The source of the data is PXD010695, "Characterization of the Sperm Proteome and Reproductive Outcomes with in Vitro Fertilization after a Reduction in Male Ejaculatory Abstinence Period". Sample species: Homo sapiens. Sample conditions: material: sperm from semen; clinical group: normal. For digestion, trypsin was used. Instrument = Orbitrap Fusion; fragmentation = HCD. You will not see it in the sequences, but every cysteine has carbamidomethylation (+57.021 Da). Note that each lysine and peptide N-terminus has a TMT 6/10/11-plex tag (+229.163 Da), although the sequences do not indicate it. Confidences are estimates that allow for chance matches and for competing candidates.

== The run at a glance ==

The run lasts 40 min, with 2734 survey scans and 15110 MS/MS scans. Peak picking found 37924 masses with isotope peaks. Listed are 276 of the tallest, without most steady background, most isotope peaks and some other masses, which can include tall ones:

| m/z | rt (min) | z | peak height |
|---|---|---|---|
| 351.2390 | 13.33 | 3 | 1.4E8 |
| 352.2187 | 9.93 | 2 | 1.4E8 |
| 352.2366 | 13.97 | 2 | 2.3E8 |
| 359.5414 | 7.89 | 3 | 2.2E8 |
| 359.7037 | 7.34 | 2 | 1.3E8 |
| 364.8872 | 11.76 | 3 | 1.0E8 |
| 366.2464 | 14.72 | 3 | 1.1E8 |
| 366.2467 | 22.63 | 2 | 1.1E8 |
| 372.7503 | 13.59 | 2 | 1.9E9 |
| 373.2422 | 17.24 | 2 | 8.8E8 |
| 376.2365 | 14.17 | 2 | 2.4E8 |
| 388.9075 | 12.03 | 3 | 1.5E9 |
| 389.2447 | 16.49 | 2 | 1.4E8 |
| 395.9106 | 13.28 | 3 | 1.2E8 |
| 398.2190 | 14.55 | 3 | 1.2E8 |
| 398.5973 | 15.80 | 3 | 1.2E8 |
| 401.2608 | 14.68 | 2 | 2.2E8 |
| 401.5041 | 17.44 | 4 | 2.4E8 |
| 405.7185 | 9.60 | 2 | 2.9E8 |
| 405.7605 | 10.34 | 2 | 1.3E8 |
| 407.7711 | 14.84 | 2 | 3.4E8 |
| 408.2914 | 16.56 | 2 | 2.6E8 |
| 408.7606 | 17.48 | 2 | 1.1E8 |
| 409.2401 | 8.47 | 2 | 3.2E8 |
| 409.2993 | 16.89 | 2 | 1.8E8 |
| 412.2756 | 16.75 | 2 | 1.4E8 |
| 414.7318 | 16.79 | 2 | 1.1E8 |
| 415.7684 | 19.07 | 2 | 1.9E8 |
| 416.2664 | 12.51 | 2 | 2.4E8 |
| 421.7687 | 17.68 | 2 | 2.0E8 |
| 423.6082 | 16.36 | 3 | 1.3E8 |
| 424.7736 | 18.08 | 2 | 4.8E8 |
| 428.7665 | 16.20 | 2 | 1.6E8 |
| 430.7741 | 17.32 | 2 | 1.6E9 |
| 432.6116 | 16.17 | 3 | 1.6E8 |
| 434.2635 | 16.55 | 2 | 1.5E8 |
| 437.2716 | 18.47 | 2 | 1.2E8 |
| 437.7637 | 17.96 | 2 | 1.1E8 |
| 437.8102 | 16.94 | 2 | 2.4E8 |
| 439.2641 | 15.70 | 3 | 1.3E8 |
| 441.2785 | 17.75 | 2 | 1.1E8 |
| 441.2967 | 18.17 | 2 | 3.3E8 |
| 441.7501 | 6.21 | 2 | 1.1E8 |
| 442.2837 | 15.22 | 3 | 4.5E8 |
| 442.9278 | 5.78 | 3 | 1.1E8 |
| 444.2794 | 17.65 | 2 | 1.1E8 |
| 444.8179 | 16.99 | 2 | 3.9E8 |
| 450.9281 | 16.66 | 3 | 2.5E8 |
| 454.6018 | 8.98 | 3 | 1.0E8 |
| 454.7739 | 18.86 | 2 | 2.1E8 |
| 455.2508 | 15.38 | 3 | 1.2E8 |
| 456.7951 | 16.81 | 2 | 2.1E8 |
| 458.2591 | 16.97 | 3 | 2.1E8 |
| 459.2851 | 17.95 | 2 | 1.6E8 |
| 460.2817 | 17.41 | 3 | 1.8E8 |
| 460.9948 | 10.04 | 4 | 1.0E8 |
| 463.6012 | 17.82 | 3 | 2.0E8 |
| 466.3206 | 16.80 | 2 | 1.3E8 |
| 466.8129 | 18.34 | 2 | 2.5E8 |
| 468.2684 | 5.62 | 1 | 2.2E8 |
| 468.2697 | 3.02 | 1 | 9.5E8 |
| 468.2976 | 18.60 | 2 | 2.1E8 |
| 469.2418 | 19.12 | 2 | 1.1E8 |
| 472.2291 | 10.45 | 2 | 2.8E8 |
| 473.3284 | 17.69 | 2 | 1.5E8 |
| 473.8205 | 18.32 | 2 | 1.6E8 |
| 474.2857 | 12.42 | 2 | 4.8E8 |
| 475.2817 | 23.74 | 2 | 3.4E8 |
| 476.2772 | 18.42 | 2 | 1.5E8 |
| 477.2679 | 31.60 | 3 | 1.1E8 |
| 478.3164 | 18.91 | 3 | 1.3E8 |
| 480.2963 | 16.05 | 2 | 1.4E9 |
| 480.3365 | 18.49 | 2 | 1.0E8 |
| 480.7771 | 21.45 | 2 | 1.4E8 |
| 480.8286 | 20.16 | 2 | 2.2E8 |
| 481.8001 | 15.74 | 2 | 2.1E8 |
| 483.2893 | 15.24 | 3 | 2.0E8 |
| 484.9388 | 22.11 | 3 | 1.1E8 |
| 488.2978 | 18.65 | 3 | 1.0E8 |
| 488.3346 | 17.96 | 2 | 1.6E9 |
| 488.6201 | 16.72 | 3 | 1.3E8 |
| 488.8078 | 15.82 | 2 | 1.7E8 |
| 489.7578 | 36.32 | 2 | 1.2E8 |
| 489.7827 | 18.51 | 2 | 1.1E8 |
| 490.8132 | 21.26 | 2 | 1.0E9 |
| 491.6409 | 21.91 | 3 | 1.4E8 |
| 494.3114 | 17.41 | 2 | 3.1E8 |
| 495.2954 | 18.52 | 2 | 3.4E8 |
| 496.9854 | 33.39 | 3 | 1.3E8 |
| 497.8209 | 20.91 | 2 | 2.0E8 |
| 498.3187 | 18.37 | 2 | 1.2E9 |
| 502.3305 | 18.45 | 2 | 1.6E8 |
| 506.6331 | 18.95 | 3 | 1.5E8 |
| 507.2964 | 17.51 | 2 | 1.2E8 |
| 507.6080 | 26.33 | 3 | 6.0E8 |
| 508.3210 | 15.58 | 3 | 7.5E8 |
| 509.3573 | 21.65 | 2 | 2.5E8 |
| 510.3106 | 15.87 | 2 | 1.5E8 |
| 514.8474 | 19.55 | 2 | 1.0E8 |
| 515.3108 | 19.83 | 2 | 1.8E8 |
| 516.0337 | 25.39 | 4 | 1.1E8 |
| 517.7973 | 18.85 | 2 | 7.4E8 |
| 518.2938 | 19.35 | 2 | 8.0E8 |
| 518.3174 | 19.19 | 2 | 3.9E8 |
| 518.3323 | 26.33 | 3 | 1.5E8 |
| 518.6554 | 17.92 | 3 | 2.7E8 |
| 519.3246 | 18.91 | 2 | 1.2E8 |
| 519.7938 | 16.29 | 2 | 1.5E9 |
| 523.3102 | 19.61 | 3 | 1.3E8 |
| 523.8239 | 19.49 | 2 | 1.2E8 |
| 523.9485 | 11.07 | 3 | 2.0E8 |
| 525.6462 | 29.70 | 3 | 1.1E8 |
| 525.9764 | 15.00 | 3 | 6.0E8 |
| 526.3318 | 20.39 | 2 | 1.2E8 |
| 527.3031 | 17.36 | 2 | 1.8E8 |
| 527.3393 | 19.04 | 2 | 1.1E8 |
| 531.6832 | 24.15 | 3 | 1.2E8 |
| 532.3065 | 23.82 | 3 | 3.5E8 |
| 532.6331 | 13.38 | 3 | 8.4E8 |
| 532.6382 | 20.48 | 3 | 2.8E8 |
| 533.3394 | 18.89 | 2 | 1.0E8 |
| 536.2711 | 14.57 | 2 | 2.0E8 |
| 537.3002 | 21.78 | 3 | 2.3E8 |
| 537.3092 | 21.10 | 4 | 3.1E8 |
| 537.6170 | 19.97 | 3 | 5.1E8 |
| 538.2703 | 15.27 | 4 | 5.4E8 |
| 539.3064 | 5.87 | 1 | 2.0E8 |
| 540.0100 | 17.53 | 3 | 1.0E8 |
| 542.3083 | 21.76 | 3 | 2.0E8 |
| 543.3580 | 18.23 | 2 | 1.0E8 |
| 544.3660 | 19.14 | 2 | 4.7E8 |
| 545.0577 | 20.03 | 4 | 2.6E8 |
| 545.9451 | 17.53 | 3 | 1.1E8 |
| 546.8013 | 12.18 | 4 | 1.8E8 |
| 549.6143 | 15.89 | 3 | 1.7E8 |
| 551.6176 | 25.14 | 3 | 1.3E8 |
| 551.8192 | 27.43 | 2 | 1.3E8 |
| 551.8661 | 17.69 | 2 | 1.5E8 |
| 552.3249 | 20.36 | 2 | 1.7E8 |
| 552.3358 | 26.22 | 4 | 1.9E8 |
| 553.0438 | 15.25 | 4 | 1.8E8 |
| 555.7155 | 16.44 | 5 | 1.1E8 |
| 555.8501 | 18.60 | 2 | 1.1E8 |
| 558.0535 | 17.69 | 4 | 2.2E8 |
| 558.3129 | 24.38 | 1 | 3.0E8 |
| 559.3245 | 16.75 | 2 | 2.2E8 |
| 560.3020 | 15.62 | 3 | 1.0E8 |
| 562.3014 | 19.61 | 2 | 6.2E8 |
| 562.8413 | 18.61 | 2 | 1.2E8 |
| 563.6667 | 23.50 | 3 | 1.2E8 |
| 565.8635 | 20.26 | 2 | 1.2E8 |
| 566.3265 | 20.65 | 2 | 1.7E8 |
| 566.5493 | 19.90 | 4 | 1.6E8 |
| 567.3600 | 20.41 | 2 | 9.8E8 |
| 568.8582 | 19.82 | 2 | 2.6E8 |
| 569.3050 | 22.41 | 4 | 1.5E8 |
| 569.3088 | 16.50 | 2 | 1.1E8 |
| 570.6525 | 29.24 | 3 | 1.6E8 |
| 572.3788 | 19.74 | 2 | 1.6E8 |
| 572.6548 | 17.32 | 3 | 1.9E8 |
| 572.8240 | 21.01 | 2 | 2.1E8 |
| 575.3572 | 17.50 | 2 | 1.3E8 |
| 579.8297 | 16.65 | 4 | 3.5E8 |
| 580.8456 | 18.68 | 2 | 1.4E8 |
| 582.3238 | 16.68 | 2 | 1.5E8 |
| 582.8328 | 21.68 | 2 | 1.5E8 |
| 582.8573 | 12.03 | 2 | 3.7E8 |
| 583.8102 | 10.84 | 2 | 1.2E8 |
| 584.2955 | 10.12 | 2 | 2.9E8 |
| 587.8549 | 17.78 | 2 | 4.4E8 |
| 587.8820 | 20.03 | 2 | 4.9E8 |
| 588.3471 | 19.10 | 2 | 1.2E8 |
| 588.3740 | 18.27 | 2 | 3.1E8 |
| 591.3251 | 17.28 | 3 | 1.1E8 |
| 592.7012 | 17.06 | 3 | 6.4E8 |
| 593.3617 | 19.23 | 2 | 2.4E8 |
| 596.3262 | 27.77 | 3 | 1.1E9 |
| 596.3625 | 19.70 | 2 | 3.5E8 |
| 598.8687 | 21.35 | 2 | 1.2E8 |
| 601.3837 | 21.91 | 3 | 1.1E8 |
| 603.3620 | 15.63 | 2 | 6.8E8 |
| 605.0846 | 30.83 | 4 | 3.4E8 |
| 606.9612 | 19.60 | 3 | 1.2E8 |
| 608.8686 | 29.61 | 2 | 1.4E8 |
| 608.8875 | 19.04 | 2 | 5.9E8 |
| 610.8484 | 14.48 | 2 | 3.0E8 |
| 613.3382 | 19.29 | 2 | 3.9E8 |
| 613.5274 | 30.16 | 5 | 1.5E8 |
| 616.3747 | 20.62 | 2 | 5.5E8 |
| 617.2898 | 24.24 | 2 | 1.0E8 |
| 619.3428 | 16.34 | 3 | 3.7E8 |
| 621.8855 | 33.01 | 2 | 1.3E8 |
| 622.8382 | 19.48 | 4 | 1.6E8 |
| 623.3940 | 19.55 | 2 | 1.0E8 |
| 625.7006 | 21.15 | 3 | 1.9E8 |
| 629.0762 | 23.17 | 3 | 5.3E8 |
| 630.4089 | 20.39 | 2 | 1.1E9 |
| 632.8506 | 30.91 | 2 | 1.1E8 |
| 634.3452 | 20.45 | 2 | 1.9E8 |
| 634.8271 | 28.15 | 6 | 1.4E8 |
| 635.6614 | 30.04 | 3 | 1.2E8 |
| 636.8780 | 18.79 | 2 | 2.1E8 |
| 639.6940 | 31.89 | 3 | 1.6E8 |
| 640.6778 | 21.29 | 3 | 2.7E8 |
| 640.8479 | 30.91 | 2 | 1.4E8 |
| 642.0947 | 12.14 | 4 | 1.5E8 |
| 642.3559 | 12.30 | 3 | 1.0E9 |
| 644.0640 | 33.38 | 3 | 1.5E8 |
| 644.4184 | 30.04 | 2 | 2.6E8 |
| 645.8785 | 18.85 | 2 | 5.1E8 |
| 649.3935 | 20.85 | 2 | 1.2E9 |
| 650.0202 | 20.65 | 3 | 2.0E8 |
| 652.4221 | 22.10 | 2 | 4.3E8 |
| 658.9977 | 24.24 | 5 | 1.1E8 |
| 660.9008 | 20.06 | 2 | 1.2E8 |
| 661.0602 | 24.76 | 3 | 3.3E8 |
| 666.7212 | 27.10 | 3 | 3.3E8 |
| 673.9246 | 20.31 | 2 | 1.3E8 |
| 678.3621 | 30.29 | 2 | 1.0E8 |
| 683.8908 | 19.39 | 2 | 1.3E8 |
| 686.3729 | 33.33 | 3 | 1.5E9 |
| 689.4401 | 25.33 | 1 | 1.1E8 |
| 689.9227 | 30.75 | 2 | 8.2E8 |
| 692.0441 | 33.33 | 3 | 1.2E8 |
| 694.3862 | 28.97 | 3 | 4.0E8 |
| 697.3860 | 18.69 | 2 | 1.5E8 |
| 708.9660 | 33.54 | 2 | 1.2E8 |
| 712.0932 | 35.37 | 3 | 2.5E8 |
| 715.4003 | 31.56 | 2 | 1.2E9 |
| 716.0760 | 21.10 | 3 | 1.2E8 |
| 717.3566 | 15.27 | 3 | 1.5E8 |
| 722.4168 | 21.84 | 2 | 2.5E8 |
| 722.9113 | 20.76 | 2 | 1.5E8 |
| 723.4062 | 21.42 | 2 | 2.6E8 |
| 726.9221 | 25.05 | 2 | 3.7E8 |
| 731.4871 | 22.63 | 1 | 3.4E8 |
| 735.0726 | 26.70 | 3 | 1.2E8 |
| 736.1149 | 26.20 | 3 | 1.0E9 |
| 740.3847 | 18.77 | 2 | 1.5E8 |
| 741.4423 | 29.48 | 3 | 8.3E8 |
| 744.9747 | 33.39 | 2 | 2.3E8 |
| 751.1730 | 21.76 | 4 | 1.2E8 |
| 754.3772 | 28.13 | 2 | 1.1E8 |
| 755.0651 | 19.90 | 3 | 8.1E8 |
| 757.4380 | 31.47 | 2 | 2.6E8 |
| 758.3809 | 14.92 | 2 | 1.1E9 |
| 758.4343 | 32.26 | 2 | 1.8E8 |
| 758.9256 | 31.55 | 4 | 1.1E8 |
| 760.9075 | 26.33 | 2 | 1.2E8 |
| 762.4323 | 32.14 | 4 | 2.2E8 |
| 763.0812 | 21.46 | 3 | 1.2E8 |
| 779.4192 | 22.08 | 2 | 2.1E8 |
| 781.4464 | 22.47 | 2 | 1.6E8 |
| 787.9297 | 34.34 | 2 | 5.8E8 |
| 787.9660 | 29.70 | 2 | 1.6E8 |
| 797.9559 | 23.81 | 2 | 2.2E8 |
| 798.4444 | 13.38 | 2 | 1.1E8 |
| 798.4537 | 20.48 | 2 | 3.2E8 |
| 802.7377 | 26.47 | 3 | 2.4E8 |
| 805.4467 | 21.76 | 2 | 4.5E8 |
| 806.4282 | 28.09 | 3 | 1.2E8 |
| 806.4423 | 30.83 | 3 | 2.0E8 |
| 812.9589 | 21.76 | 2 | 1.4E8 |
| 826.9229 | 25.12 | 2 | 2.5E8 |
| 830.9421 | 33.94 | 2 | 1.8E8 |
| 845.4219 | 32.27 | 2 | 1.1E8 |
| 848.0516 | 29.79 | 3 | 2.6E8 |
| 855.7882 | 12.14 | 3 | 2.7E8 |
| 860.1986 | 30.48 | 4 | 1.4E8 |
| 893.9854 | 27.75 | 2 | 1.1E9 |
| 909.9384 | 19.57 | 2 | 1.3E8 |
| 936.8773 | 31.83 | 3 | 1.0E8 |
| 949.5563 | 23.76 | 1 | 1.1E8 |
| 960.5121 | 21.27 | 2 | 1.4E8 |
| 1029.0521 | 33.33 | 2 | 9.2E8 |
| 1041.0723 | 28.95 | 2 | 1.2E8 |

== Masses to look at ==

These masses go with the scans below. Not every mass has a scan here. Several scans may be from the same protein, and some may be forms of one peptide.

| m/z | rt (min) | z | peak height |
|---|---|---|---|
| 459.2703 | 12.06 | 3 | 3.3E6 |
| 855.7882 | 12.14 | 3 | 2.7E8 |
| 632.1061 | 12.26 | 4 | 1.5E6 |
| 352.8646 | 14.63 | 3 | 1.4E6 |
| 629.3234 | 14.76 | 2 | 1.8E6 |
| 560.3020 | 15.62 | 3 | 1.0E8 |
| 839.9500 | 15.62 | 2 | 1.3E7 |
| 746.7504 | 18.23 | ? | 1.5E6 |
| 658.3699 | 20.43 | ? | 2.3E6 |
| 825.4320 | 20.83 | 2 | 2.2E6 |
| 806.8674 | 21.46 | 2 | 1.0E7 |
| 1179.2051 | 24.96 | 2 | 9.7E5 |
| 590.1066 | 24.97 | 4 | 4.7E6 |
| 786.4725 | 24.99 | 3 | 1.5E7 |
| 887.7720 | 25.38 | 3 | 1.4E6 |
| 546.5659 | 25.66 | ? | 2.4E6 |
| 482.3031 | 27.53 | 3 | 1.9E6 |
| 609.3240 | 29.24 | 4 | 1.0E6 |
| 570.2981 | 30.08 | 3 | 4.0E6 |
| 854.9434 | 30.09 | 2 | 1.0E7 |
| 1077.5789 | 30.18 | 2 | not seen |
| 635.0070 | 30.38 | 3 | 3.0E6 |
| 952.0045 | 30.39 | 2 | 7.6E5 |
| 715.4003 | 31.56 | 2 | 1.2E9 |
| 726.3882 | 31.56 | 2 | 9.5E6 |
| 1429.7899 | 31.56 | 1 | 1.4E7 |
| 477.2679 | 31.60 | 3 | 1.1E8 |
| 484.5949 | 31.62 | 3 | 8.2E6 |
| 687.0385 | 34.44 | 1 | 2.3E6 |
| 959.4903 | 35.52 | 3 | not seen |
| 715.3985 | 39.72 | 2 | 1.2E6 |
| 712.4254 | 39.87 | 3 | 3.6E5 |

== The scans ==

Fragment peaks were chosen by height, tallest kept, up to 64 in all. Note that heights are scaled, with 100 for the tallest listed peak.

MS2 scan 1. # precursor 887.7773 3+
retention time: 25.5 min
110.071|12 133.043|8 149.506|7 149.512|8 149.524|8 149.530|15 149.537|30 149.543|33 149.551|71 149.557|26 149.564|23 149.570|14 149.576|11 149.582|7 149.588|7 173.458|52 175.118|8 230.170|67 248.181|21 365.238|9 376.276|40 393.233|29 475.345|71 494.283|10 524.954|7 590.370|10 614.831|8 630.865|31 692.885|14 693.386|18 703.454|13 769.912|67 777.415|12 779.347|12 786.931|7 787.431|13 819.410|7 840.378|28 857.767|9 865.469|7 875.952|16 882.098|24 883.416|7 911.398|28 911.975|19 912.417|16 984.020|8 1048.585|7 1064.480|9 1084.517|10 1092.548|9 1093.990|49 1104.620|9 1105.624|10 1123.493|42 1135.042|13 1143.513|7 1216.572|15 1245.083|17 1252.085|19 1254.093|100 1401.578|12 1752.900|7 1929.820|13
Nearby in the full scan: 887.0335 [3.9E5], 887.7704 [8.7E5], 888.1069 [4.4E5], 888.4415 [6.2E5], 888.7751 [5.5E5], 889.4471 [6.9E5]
Rank 1: YTCGEAPDYDRSQWLDVK
Est. probability: 99%
From: Glutathione S-transferase Mu 3 (GSTM3, P21266)
Fragment matches:
y1 376.28
y2 475.35
y3 590.37
y4 703.45
y7 1104.62
y8(2+) 630.87
y10(2+) 769.91
y12(2+) 875.95
y16(2+) 1084.52
y17(2+) 1135.04
b1 393.23
b2 494.28
b5 840.38
b8 1123.49
b10 1401.58
b11(2+) 779.35
b16(2+) 1093.99
b17(2+) 1143.51
a1 365.24
precursor-NH3(3+) 882.10
imm(C(cam)) 133.04
intact tag 230.17
y7 isotope 1105.62

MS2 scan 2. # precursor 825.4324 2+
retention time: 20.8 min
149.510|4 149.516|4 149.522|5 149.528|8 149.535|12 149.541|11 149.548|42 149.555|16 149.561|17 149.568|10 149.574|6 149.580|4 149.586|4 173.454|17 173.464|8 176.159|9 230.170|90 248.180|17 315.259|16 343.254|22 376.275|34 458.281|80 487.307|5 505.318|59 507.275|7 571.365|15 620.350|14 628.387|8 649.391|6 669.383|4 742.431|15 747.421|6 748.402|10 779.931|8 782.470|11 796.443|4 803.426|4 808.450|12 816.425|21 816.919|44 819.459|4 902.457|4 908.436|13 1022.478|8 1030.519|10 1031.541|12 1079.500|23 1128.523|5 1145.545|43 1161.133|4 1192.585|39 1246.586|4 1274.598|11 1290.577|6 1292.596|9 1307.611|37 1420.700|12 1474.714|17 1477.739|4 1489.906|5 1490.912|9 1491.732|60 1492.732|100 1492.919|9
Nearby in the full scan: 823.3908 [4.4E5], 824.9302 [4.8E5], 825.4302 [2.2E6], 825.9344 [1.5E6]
Rank 1: IDLGNCQDEK
Est. probability: 99%
From: LIM and calponin homology domains-containing protein 1 (LIMCH1, Q9UPQ0)
Fragment matches:
y1 376.28
y2 505.32
y3 620.35
y4 748.40
y5 908.44
y6 1022.48
y7 1079.50
y8 1192.59
y9 1307.61
b1 343.25
b2 458.28
b3 571.37
b4 628.39
b5 742.43
b6 902.46
b7 1030.52
b8 1145.55
b9 1274.60
y2-H2O 487.31
y9-NH3 1290.58
b8-NH3 1128.52
a1 315.26
a9 1246.59
precursor-H2O(2+) 816.43
precursor-NH3(2+) 816.92
intact tag 230.17

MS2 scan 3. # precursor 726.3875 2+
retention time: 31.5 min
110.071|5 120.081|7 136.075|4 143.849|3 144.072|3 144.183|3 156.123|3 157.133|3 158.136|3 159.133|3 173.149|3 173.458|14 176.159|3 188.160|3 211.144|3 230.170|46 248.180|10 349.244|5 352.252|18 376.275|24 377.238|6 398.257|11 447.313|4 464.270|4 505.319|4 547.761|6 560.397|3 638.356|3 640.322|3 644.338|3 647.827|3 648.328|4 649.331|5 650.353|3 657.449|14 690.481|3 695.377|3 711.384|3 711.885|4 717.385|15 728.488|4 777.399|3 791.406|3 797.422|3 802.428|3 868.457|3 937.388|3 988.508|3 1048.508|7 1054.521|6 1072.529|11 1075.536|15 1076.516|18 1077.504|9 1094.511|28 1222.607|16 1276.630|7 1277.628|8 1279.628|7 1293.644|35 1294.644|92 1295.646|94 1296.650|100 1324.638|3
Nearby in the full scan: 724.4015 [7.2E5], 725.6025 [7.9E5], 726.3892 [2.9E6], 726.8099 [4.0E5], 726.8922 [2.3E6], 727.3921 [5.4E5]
Rank 1: FSWFAGEK and a sodium ion in place of a proton (+21.982 Da), position not fixed by the fragments
Est. probability: 40%
From: Glutathione S-transferase Mu 3 (GSTM3, P21266), if the peptide is right
Fragment matches:
y1 376.28
y5 802.43
y6 988.51
y7 1075.54
b1 377.24
b2 464.27
b3 650.35
b4 797.42
b5 868.46
b7 1076.52
a1 349.24
a7 1048.51
precursor-H2O(2+) 717.39
imm(F) 120.08
intact tag 230.17

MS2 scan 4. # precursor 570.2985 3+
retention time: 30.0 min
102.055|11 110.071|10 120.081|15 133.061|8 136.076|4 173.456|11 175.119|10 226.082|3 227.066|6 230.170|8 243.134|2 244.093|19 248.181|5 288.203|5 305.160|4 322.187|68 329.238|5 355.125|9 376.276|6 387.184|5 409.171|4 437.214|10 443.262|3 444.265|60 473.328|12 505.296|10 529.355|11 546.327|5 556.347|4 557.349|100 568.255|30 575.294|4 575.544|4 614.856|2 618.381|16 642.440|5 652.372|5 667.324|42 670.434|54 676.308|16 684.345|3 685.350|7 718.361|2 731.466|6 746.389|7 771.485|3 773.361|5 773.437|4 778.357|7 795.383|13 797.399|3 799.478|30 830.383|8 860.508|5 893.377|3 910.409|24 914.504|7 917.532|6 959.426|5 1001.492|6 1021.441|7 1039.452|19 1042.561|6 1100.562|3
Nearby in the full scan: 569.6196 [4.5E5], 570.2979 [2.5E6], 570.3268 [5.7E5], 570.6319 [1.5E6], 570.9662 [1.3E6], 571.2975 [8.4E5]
Rank 1: VDIIEN(deam)QVMDFR
Est. probability: 99%
From: Glutathione S-transferase Mu 3 (GSTM3, P21266)
Fragment matches:
y1 175.12
y2 322.19
y3 437.21
y4 568.26
y5 667.32
y6 795.38
y7 910.41
y8 1039.45
b1 329.24
b2 444.27
b3 557.35
b4 670.43
b5 799.48
b6 914.50
b7 1042.56
y2-NH3 305.16
y6-NH3 778.36
y7-NH3 893.38
y8-H2O 1021.44
a3 529.36
a4 642.44
a5 771.49
internal-IE 243.13
internal-N(deam)Q 244.09
imm(E) 102.06
imm(F) 120.08
intact tag 230.17

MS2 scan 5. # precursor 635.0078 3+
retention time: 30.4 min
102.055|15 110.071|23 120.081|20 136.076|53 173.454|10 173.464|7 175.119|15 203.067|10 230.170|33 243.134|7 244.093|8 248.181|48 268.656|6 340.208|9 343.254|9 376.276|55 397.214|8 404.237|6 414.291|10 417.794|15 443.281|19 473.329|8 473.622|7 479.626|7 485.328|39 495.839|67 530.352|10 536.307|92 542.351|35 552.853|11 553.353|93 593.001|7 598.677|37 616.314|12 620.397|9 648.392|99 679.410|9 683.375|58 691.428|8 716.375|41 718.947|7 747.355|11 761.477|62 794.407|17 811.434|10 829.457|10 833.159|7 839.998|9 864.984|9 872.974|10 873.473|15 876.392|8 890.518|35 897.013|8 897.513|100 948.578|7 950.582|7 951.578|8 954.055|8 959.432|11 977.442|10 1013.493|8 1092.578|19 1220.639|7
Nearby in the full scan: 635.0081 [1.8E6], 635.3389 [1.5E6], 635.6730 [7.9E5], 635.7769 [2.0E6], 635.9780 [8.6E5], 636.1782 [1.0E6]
Rank 1: IAAYLQ(deam)SDQFCK
Est. probability: 99%
From: Glutathione S-transferase Mu 3 (GSTM3, P21266)
Fragment matches:
y1 376.28
y2 536.31
y2(2+) 268.66
y3 683.38
y4 811.43
y6 1013.49
b1 343.25
b2 414.29
b3 485.33
b4 648.39
b5 761.48
b6 890.52
b8 1092.58
b9 1220.64
y4-NH3 794.41
a4 620.40
internal-SD 203.07
internal-LQ(deam) 243.13
internal-DQ 244.09
imm(F) 120.08
imm(Y) 136.08
intact tag 230.17

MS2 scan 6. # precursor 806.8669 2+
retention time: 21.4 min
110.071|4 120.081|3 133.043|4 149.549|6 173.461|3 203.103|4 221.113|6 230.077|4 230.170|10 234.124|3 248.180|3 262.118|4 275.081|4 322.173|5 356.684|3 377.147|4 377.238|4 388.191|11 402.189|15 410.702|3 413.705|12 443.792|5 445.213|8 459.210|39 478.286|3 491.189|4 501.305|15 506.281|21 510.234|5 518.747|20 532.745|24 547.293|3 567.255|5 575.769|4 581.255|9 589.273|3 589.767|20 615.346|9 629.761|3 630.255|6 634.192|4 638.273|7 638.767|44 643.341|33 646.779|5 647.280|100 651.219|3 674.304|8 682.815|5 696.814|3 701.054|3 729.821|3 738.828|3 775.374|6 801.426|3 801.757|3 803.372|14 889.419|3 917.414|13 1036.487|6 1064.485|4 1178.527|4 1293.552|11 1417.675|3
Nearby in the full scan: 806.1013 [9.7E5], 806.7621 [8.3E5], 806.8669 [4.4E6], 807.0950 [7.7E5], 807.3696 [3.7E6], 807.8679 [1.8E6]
Rank 1: FEHCNFNDVTT
Est. probability: 99%
From: CD59 glycoprotein (CD59, P13987)
Fragment matches:
y2 221.11
b1 377.24
b2 506.28
b3 643.34
b4 803.37
b5 917.41
b5(2+) 459.21
b6 1064.49
b6(2+) 532.75
b7 1178.53
b7(2+) 589.77
b8 1293.55
b8(2+) 647.28
b9(2+) 696.81
y2-H2O 203.10
b7-NH3(2+) 581.26
b8-H2O(2+) 638.27
b8-NH3(2+) 638.77
b10-NH3(2+) 738.83
a2 478.29
a3 615.35
a4 775.37
a5 889.42
a6 1036.49
internal-ND 230.08
internal-NF-CO 234.12
internal-NF 262.12
internal-CN 275.08
internal-FND 377.15
internal-NFND 491.19
imm(H) 110.07
imm(F) 120.08
imm(C(cam)) 133.04
intact tag 230.17

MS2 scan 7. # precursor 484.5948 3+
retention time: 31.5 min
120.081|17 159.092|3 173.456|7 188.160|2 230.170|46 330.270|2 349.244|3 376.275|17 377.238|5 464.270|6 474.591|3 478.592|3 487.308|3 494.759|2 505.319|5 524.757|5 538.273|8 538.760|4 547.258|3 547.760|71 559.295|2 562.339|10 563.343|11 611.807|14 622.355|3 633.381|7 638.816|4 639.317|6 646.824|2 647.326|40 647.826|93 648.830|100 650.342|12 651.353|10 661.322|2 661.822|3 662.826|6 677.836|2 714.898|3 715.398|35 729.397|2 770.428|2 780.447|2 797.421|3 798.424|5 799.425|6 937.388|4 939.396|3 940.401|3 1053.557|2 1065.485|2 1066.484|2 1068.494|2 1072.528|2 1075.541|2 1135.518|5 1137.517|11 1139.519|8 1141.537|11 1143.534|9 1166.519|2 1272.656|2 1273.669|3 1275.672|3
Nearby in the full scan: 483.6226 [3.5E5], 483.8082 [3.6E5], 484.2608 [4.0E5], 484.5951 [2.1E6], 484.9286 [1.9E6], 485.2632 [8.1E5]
Rank 1: unidentified

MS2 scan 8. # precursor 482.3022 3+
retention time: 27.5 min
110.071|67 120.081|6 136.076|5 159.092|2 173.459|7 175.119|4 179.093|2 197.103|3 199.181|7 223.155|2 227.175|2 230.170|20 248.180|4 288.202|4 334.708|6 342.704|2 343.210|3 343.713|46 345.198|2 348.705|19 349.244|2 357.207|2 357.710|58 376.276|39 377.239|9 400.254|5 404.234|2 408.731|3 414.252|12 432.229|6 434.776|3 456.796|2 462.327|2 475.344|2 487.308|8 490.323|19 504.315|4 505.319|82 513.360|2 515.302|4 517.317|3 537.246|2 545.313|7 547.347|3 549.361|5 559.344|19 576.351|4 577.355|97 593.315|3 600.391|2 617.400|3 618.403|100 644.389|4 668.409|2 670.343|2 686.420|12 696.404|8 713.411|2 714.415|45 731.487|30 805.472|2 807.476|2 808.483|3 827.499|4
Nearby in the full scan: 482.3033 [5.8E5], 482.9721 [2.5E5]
Rank 1: FLSHLIEK
Est. probability: 99%
From: Activating signal cointegrator 1 complex subunit 3 (ASCC3, Q8N3C0)
Fragment matches:
y1 376.28
y2 505.32
y3 618.40
y4 731.49
y5(2+) 434.78
b1 377.24
b2 490.32
b3 577.36
b4 714.42
b4(2+) 357.71
b5 827.50
b5(2+) 414.25
y2-H2O 487.31
y3-H2O 600.39
b3-H2O 559.34
b4-H2O 696.40
b4-H2O(2+) 348.71
a1 349.24
a2 462.33
a3 549.36
a4 686.42
internal-LI-CO 199.18
internal-LI 227.18
imm(H) 110.07
imm(F) 120.08
intact tag 230.17

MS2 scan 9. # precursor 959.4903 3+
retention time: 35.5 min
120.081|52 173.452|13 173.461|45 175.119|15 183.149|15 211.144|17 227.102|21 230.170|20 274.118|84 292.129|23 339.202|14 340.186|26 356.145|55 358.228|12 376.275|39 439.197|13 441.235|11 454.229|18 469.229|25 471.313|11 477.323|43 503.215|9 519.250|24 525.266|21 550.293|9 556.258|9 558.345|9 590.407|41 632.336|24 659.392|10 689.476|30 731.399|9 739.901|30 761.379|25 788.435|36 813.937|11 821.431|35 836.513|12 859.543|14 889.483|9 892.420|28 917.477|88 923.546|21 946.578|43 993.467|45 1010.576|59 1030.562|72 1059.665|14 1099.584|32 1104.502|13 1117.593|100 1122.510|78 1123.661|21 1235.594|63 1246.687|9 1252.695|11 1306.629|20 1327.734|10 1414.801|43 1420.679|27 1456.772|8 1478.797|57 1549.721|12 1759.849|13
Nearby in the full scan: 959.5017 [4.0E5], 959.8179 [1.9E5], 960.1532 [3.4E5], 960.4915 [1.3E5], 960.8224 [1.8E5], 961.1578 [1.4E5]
Rank 1: QISTEEISPLENAIETMELTNER
Est. probability: 99%
From: Dedicator of cytokinesis protein 5 (DOCK5, Q9H7D0)
Fragment matches:
y1 175.12
y4 519.25
y5 632.34
y6 761.38
y7 892.42
y8 993.47
y9 1122.51
y10 1235.59
y11 1306.63
y12 1420.68
y13 1549.72
y15 1759.85
b1 358.23
b2 471.31
b3 558.35
b4 659.39
b5 788.44
b6 917.48
b7 1030.56
b8 1117.59
b10 1327.73
b11 1456.77
y9-H2O 1104.50
b8-H2O 1099.58
a6 889.48
internal-PL-CO 183.15
internal-PL 211.14
internal-PLE 340.19
internal-PLEN 454.23
internal-PLENA 525.27
intact tag 230.17

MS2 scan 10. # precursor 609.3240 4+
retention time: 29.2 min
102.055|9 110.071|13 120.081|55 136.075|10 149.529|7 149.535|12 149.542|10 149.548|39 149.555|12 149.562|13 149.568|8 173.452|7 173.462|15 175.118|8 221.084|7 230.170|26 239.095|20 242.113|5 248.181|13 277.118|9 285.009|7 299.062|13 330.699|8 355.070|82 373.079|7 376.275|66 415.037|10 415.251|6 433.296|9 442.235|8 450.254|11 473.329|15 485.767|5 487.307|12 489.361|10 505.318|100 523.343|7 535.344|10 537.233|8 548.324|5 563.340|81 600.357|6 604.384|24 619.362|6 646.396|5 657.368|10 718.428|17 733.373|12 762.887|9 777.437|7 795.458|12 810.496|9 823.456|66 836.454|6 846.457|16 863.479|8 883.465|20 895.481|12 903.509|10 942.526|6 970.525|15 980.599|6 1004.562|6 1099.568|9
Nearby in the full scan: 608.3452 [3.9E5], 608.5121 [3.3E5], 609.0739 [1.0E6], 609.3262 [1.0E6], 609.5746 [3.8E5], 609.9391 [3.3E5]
Rank 1: YGIPYFETSAATGQNVEK isolated at M+1
Est. probability: 99%
From: Ras-related protein Rab-27B (RAB27B, O00194)
Fragment matches:
y1 376.28
y2 505.32
y3 604.38
y4 718.43
y6 903.51
y7 1004.56
b2 450.25
b3 563.34
b5 823.46
b6 970.53
b7 1099.57
y2-H2O 487.31
a3 535.34
a5 795.46
a6 942.53
internal-FE 277.12
internal-PYFE 537.23
imm(E) 102.06
imm(F) 120.08
imm(Y) 136.08
intact tag 230.17

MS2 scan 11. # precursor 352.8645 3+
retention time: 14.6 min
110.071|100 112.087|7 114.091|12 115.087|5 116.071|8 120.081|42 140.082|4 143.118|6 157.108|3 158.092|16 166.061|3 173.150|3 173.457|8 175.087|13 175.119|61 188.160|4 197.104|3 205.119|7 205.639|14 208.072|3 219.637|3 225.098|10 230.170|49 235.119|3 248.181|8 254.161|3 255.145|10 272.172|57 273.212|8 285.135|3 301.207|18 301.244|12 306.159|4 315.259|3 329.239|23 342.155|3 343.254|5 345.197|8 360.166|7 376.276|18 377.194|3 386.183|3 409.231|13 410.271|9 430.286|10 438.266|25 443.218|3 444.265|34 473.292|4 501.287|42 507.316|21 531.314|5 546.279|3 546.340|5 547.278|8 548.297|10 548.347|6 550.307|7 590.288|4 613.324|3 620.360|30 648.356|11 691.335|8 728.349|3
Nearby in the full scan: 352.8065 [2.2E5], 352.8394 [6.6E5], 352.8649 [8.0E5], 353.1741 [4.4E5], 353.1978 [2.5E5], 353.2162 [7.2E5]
Rank 1: VDGFHPR
Est. probability: 99%
From: Protein GREB1 (GREB1, Q4ZG55)
Fragment matches:
y1 175.12
y2 272.17
y3 409.23
y3(2+) 205.12
y5 613.32
y6 728.35
b1 329.24
b2 444.27
b3 501.29
b4 648.36
y1-H2O 157.11
y1-NH3 158.09
y2-H2O 254.16
y2-NH3 255.15
a1 301.24
a3 473.29
a4 620.36
internal-HP 235.12
internal-FH 285.14
internal-GFH 342.16
imm(H) 110.07
imm(R-NH3) 112.09
imm(F) 120.08
intact tag 230.17

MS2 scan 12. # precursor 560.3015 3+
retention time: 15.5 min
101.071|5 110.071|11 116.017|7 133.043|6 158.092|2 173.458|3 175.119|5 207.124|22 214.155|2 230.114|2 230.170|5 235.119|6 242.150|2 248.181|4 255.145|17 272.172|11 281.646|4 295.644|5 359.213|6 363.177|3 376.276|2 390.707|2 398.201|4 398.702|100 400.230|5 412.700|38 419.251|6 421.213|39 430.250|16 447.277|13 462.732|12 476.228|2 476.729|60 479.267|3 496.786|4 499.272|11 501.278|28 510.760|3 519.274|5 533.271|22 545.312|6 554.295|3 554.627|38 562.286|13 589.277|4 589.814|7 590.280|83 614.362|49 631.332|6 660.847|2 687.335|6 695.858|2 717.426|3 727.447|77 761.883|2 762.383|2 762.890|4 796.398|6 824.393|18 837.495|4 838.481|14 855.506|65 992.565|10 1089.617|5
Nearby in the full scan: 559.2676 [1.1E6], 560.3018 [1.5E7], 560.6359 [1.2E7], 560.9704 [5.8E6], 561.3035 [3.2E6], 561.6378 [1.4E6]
Rank 1: EACPHQLLTQPR
Est. probability: 99%
From: Testis-expressed protein 101 (TEX101, Q9BY14)
Fragment matches:
y1 175.12
y2 272.17
y3 400.23
y4 501.28
y5 614.36
y6 727.45
y7 855.51
y8 992.57
y8(2+) 496.79
y9 1089.62
y9(2+) 545.31
y11(2+) 660.85
b1 359.21
b2 430.25
b3 590.28
b4 687.34
b5 824.39
b5(2+) 412.70
b6(2+) 476.73
b7(2+) 533.27
b8(2+) 589.81
y1-NH3 158.09
y2-NH3 255.15
y7-H2O 837.50
y7-NH3 838.48
y7-H2O(2+) 419.25
b9-H2O(2+) 631.33
b10-NH3(2+) 695.86
a3 562.29
a5 796.40
precursor-H2O(3+) 554.30
precursor-NH3(3+) 554.63
internal-PH-CO 207.12
internal-QL-CO 214.16
internal-TQ 230.11
internal-PH 235.12
internal-QL 242.15
internal-PHQ 363.18
imm(Q) 101.07
imm(H) 110.07
imm(C(cam)) 133.04
intact tag 230.17

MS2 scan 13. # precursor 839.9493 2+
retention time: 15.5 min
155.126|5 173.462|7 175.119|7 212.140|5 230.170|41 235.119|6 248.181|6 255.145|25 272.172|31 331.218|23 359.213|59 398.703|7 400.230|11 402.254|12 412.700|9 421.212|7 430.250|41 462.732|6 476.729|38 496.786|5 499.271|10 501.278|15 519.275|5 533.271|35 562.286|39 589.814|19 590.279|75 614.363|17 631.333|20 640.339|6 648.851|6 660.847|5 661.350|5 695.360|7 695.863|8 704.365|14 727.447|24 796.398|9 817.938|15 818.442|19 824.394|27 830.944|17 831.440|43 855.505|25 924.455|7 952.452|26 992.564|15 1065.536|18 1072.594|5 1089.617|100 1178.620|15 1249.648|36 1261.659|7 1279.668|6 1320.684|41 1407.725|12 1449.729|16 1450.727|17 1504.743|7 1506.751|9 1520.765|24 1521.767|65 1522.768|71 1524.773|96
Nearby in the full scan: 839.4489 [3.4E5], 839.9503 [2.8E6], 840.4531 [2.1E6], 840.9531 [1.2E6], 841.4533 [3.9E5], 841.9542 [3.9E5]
Same neutral mass as scan 12, in a different charge state and at about the same time. Recurring here: scan 12's y4, y5, y6, y7, y8, y8(2+), y9 and y11(2+).
Rank 1: EACPHQLLTQPR
Est. probability: 99%
From: Testis-expressed protein 101 (TEX101, Q9BY14)
Fragment matches:
y1 175.12
y2 272.17
y3 400.23
y4 501.28
y5 614.36
y6 727.45
y7 855.51
y8 992.56
y8(2+) 496.79
y9 1089.62
y10 1249.65
y11 1320.68
y11(2+) 660.85
b1 359.21
b2 430.25
b3 590.28
b5 824.39
b6 952.45
b6(2+) 476.73
b7 1065.54
b7(2+) 533.27
b8 1178.62
b8(2+) 589.81
b9 1279.67
b9(2+) 640.34
b10 1407.73
b10(2+) 704.37
y2-NH3 255.15
y9-NH3 1072.59
b9-H2O 1261.66
b9-H2O(2+) 631.33
b10-H2O(2+) 695.36
a1 331.22
a2 402.25
a3 562.29
a5 796.40
a6 924.46
precursor-H2O(2+) 830.94
precursor-NH3(2+) 831.44
internal-PH 235.12
intact tag 230.17
y11(2+) isotope 661.35
b10-H2O(2+) isotope 695.86

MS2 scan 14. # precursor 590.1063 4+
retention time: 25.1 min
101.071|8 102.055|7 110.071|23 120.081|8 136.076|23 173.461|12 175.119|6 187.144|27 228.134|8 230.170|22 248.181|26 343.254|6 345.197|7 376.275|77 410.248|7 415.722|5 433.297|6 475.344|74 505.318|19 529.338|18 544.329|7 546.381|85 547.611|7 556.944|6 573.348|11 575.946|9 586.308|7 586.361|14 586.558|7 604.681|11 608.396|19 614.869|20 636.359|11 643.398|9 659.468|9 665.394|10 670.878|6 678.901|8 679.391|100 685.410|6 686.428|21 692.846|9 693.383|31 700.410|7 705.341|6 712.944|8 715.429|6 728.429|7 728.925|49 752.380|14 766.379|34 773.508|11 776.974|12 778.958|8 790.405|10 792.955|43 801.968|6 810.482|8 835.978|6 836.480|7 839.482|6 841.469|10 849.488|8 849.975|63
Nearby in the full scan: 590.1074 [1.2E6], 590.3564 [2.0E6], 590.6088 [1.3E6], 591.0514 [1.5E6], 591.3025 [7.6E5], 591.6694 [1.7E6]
Rank 1: LLEDKNGEVQNLAVK
Est. probability: 99%
From: Cullin-associated NEDD8-dissociated protein 1 (CAND1, Q86VP6) (or a close relative)
Fragment matches:
y1 376.28
y2 475.34
y3 546.38
y4 659.47
y5 773.51
b1 343.25
b4 700.41
b5(2+) 529.34
b6(2+) 586.36
b7(2+) 614.87
b8(2+) 679.39
b9(2+) 728.93
b10(2+) 792.96
b11(2+) 849.98
b8-NH3(2+) 670.88
b11-NH3(2+) 841.47
internal-VQ 228.13
imm(Q) 101.07
imm(E) 102.06
intact tag 230.17

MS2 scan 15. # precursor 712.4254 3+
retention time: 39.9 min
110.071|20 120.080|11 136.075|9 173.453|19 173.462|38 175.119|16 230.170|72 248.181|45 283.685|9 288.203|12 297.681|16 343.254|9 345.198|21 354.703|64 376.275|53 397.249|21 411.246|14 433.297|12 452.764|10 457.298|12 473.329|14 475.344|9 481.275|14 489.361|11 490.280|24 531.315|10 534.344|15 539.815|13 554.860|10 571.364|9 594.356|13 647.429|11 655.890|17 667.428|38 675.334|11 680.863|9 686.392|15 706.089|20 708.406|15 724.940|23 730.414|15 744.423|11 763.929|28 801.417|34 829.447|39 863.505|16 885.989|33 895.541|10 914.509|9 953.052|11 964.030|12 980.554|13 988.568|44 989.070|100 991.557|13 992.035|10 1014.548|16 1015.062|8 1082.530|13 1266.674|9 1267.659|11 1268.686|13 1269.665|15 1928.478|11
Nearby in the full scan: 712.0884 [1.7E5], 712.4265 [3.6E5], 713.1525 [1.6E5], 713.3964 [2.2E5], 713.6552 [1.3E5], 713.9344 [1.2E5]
Rank 1: none found
A peptide near this m/z would explain some peaks: DLLDDLKSELTGK, charge 3, m/z 712.09; its peaks: y1 376.28, y2 433.30, y3 534.34, b3 571.36, y4 647.43, b4 686.39, b5 801.42, y6 863.51, b6 914.51

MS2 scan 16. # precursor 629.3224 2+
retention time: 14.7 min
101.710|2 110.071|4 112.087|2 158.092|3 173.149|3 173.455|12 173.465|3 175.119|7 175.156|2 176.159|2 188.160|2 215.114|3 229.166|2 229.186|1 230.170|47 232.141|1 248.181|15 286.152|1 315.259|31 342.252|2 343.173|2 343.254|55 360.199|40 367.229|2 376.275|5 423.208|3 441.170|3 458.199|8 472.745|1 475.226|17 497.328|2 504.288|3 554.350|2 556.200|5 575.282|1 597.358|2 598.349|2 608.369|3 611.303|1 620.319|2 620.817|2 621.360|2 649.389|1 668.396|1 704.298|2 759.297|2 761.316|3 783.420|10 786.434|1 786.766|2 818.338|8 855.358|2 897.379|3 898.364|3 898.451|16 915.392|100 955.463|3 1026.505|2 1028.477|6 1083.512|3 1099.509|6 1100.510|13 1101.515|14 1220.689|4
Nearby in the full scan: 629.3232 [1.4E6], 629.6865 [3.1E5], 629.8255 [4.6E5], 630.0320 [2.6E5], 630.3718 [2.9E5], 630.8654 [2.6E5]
Rank 1: LPGGGGDDGAGR
Est. probability: 99%
From: Uncharacterized protein C9orf40 (C9orf40, Q8IXQ3)
Fragment matches:
y1 175.12
y2 232.14
y4 360.20
y5 475.23
y8 704.30
y9 761.32
y10 818.34
y11 915.39
y11(2+) 458.20
b1 343.25
b3 497.33
b4 554.35
b6 668.40
b7 783.42
b8 898.45
b9 955.46
b10 1026.51
y1-NH3 158.09
y2-NH3 215.11
y3-NH3 286.15
y4-NH3 343.17
y11-H2O 897.38
y11-NH3 898.36
a1 315.26
precursor-H2O(2+) 620.32
internal-PGGGGD 441.17
imm(R-NH3) 112.09
intact tag 230.17
precursor-H2O(2+) isotope 620.82

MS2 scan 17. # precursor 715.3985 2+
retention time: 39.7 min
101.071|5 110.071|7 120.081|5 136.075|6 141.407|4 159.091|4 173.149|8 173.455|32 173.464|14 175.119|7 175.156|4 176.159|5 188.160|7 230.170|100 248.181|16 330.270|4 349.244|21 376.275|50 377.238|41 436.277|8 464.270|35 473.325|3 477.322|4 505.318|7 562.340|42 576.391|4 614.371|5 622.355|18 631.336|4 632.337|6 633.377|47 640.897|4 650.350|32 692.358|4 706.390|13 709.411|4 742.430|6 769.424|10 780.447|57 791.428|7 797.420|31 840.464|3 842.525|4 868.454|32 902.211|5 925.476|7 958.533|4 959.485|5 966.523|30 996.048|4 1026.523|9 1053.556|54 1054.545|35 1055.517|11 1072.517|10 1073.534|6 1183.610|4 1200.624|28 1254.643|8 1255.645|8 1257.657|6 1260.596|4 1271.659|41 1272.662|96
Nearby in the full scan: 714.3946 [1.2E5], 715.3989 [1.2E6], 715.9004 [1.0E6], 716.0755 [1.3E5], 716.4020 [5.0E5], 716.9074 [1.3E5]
Rank 1: FSWFAGEK
Est. probability: 99%
From: Glutathione S-transferase Mu 3 (GSTM3, P21266)
Fragment matches:
y1 376.28
y2 505.32
y3 562.34
y4 633.38
y5 780.45
y6 966.52
y7 1053.56
b1 377.24
b2 464.27
b3 650.35
b4 797.42
b5 868.45
b6 925.48
b3-H2O 632.34
a1 349.24
a2 436.28
a3 622.36
a4 769.42
a5 840.46
precursor-H2O(2+) 706.39
imm(F) 120.08
imm(W) 159.09
intact tag 230.17

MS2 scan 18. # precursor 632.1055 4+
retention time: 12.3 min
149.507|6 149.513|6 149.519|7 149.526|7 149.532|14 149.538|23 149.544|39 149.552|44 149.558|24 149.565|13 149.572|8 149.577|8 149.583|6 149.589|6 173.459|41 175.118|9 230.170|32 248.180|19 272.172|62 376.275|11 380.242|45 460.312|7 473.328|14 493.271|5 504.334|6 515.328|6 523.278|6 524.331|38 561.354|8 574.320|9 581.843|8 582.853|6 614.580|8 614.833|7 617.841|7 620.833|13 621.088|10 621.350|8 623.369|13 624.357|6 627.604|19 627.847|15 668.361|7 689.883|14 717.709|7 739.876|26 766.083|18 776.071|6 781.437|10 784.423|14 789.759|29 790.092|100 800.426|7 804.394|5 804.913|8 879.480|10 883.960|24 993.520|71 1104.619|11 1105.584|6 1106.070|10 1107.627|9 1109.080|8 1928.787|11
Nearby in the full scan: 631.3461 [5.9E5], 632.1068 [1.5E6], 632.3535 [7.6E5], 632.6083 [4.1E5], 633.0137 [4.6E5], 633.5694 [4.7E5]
Rank 1: GKDSATESEDEKGGAK
Est. probability: 99%
From: Cylicin-2 (CYLC2, Q14093)
Fragment matches:
y1 376.28
y3 504.33
y4 561.35
y6(2+) 524.33
y7(2+) 581.84
y9(2+) 689.88
y13(2+) 883.96
b3(2+) 380.24
b7(2+) 574.32
b8(2+) 617.84
b10(2+) 739.88
b11(2+) 804.39
y6-H2O(2+) 515.33
precursor-H2O(4+) 627.60
precursor-NH3(4+) 627.85
intact tag 230.17

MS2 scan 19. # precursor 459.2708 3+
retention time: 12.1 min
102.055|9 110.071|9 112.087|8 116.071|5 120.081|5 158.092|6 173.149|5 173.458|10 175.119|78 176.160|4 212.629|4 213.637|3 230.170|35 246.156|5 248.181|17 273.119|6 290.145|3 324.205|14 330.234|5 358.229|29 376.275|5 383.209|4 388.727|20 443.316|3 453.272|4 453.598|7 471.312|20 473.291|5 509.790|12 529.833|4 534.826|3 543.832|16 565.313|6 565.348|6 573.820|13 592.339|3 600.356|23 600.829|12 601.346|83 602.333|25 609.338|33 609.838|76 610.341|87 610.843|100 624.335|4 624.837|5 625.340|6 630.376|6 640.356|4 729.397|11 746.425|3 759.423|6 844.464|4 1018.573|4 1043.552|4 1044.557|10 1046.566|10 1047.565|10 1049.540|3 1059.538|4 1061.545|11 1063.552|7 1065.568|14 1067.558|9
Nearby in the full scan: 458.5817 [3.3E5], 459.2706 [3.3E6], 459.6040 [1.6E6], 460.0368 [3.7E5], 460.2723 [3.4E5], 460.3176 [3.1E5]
Rank 1: QLEEKDR
Est. probability: 99%
From: MICOS complex subunit MIC19 (CHCHD3, Q9NX63)
Fragment matches:
y1 175.12
y2 290.15
y3(2+) 324.21
y4(2+) 388.73
y6 1018.57
y6(2+) 509.79
b1 358.23
b2 471.31
b3 600.36
b4 729.40
b5(2+) 543.83
b6(2+) 601.35
y1-NH3 158.09
y2-NH3 273.12
y3-NH3 630.38
y4-NH3 759.42
b5-H2O(2+) 534.83
b6-H2O(2+) 592.34
a1 330.23
a2 443.32
precursor-NH3(3+) 453.60
internal-EKD 602.33
imm(E) 102.06
imm(R-NH3) 112.09
intact tag 230.17

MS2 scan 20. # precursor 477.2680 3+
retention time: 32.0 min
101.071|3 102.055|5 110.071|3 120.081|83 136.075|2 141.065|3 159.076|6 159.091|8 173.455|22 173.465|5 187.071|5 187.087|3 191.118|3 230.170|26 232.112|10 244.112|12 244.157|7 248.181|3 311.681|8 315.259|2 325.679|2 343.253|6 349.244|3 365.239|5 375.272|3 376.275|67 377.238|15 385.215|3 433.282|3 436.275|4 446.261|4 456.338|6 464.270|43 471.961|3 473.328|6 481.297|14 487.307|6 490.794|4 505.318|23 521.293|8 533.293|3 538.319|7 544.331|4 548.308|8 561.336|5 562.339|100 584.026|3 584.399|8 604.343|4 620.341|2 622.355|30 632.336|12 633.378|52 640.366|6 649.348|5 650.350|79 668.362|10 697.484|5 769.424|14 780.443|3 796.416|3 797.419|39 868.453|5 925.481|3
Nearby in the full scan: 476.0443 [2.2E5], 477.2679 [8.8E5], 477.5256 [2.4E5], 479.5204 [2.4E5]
The same neutral mass as scan 17, in a different charge state, but 8 min earlier. Recurring here: scan 17's b4, b5, b6, y1, y2, y3, y4 and y5.
Rank 1: FSWFAGEK
Est. probability: 99%
From: Glutathione S-transferase Mu 3 (GSTM3, P21266)
Fragment matches:
y1 376.28
y2 505.32
y3 562.34
y4 633.38
y5 780.44
b1 377.24
b2 464.27
b3 650.35
b4 797.42
b5 868.45
b6 925.48
y2-H2O 487.31
y2-H2O(2+) 244.16
y3-H2O 544.33
b2-H2O 446.26
b3-H2O 632.34
a1 349.24
a2 436.28
a3 622.36
a4 769.42
internal-GE-CO 159.08
internal-GE 187.07
imm(E) 102.06
imm(F) 120.08
imm(W) 159.09
intact tag 230.17

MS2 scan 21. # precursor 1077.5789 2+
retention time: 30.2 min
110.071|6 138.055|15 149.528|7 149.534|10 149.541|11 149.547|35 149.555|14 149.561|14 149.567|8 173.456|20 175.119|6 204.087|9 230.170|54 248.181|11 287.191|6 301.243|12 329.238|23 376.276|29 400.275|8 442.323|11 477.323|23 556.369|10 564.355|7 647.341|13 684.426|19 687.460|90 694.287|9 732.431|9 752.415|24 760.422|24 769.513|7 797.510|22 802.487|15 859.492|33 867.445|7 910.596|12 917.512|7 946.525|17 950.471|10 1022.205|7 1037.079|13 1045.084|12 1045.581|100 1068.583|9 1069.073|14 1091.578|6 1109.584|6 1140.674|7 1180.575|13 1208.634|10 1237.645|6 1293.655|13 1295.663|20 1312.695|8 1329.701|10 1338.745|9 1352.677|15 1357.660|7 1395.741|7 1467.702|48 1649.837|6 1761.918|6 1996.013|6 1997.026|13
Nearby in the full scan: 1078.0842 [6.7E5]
Rank 1: GLSCLVSYQDDPLTK
Est. probability: 99%
From: Signal transducer and activator of transcription 2 (STAT2, P52630)
Fragment matches:
y1 376.28
y2 477.32
y4 687.46
y5 802.49
y6 917.51
y7 1045.58
y8 1208.63
y9 1295.66
b1 287.19
b2 400.28
b4 647.34
b5 760.42
b6 859.49
b7 946.53
b8 1109.58
b9 1237.65
b10 1352.68
b11 1467.70
y12-H2O 1649.84
b8-H2O 1091.58
a5 732.43
precursor-H2O(2+) 1068.58
precursor-NH3(2+) 1069.07
intact tag 230.17

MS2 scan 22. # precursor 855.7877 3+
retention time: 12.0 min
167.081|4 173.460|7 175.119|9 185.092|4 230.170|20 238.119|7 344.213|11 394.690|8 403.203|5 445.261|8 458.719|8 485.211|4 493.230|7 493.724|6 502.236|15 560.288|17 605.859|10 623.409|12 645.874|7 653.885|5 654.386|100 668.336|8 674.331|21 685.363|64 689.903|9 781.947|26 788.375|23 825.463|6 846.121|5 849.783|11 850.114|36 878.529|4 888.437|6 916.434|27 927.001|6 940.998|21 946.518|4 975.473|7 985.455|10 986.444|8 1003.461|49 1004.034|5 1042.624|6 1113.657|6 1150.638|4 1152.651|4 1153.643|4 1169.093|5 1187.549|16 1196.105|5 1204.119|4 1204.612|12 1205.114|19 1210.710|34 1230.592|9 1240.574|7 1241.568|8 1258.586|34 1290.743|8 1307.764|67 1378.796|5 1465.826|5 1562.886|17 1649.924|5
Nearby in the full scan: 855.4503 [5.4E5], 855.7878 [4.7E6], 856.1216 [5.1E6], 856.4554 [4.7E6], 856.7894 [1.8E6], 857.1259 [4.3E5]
Rank 1: no peptide assigned

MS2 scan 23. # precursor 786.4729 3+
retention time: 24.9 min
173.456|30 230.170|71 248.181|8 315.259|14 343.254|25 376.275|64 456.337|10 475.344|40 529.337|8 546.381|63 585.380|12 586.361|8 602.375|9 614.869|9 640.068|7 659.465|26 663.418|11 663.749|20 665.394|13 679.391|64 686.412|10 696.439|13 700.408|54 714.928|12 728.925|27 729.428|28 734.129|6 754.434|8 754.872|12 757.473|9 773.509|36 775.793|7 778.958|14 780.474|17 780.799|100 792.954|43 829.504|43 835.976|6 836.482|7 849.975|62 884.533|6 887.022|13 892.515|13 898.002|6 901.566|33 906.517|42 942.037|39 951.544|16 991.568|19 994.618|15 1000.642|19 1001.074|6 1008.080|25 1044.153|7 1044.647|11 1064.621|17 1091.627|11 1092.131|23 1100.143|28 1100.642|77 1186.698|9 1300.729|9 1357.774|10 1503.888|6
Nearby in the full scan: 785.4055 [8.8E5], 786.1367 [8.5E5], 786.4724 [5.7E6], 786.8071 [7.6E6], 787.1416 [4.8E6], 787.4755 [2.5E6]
The same neutral mass as scan 14, at another charge and at about the same time. Shared peaks include that scan's b9(2+), b10(2+), b11(2+), y1, y2, y3, y4 and y5.
Rank 1: LLEDKNGEVQNLAVK
Est. probability: 99%
From: Cullin-associated NEDD8-dissociated protein 1 (CAND1, Q86VP6) (or a close relative)
Fragment matches:
y1 376.28
y2 475.34
y3 546.38
y4 659.47
y5 773.51
y6 901.57
y7 1000.64
y9 1186.70
y11(2+) 829.50
y12(2+) 887.02
y13(2+) 951.54
y14(2+) 1008.08
b1 343.25
b2 456.34
b3 585.38
b4 700.41
b5(2+) 529.34
b6(2+) 586.36
b7(2+) 614.87
b8 1357.77
b8(2+) 679.39
b9(2+) 728.93
b10(2+) 792.95
b11(2+) 849.98
b12(2+) 906.52
b13(2+) 942.04
b14(2+) 991.57
y6-NH3 884.53
b12-NH3(2+) 898.00
a1 315.26
precursor-H2O(3+) 780.47
precursor-NH3(3+) 780.80
intact tag 230.17
b9(2+) isotope 729.43

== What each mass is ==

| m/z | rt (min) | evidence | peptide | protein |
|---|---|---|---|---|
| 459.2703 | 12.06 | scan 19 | QLEEKDR | CHCHD3 |
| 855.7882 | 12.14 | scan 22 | unlabelled | - |
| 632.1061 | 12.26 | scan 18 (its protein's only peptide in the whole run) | GKDSATESEDEKGGAK | CYLC2 (rests on one peptide) |
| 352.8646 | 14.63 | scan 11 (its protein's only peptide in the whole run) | VDGFHPR | GREB1 (rests on one peptide) |
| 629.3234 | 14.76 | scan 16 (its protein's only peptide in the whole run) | LPGGGGDDGAGR | C9orf40 (rests on one peptide) |
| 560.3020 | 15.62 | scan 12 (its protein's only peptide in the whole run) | EACPHQLLTQPR | TEX101 (rests on one peptide) |
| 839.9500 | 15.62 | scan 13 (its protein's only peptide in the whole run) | EACPHQLLTQPR | TEX101 (rests on one peptide) |
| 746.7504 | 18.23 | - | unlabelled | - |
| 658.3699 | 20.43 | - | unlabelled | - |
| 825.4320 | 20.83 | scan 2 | IDLGNCQDEK | LIMCH1 |
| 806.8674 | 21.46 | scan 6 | FEHCNFNDVTT | CD59 |
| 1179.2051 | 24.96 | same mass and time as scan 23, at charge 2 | LLEDKNGEVQNLAVK | CAND1 (or a close relative) |
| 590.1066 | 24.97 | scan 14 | LLEDKNGEVQNLAVK | CAND1 (or a close relative) |
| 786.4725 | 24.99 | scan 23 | LLEDKNGEVQNLAVK | CAND1 (or a close relative) |
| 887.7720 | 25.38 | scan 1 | YTCGEAPDYDRSQWLDVK | GSTM3 |
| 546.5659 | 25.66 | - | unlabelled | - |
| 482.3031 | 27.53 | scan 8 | FLSHLIEK | ASCC3 |
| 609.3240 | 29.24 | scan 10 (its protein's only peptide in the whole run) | YGIPYFETSAATGQNVEK isolated at M+1 | RAB27B (rests on one peptide) |
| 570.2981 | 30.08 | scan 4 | VDIIEN(deam)QVMDFR | GSTM3 |
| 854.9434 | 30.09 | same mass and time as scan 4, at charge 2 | VDIIEN(deam)QVMDFR | GSTM3 |
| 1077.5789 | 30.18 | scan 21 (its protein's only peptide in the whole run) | GLSCLVSYQDDPLTK | STAT2 (rests on one peptide) |
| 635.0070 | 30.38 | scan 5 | IAAYLQ(deam)SDQFCK | GSTM3 |
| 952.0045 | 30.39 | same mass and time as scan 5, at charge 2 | IAAYLQ(deam)SDQFCK | GSTM3 |
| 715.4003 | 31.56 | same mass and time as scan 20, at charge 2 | FSWFAGEK | GSTM3 |
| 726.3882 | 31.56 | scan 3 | FSWFAGEK and a sodium ion in place of a proton (+21.982 Da), position not fixed by the fragments (only a guess) | GSTM3, if the peptide is right |
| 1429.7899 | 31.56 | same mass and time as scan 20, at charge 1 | FSWFAGEK | GSTM3 |
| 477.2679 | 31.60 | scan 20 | FSWFAGEK | GSTM3 |
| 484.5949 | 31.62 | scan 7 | unlabelled | - |
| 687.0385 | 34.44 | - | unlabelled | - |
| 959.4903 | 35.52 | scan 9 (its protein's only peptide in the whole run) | QISTEEISPLENAIETMELTNER | DOCK5 (rests on one peptide) |
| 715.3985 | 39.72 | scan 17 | FSWFAGEK | GSTM3 |
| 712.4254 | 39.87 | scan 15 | unlabelled | - |

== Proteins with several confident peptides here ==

- Scans 1, 4, 5, 17 and 20: 4 peptides of Glutathione S-transferase Mu 3 (GSTM3, P21266). These scans cover residues 37-54, 101-112, 149-156 and 198-209 of its 225 residues. Scan 3 may belong here too.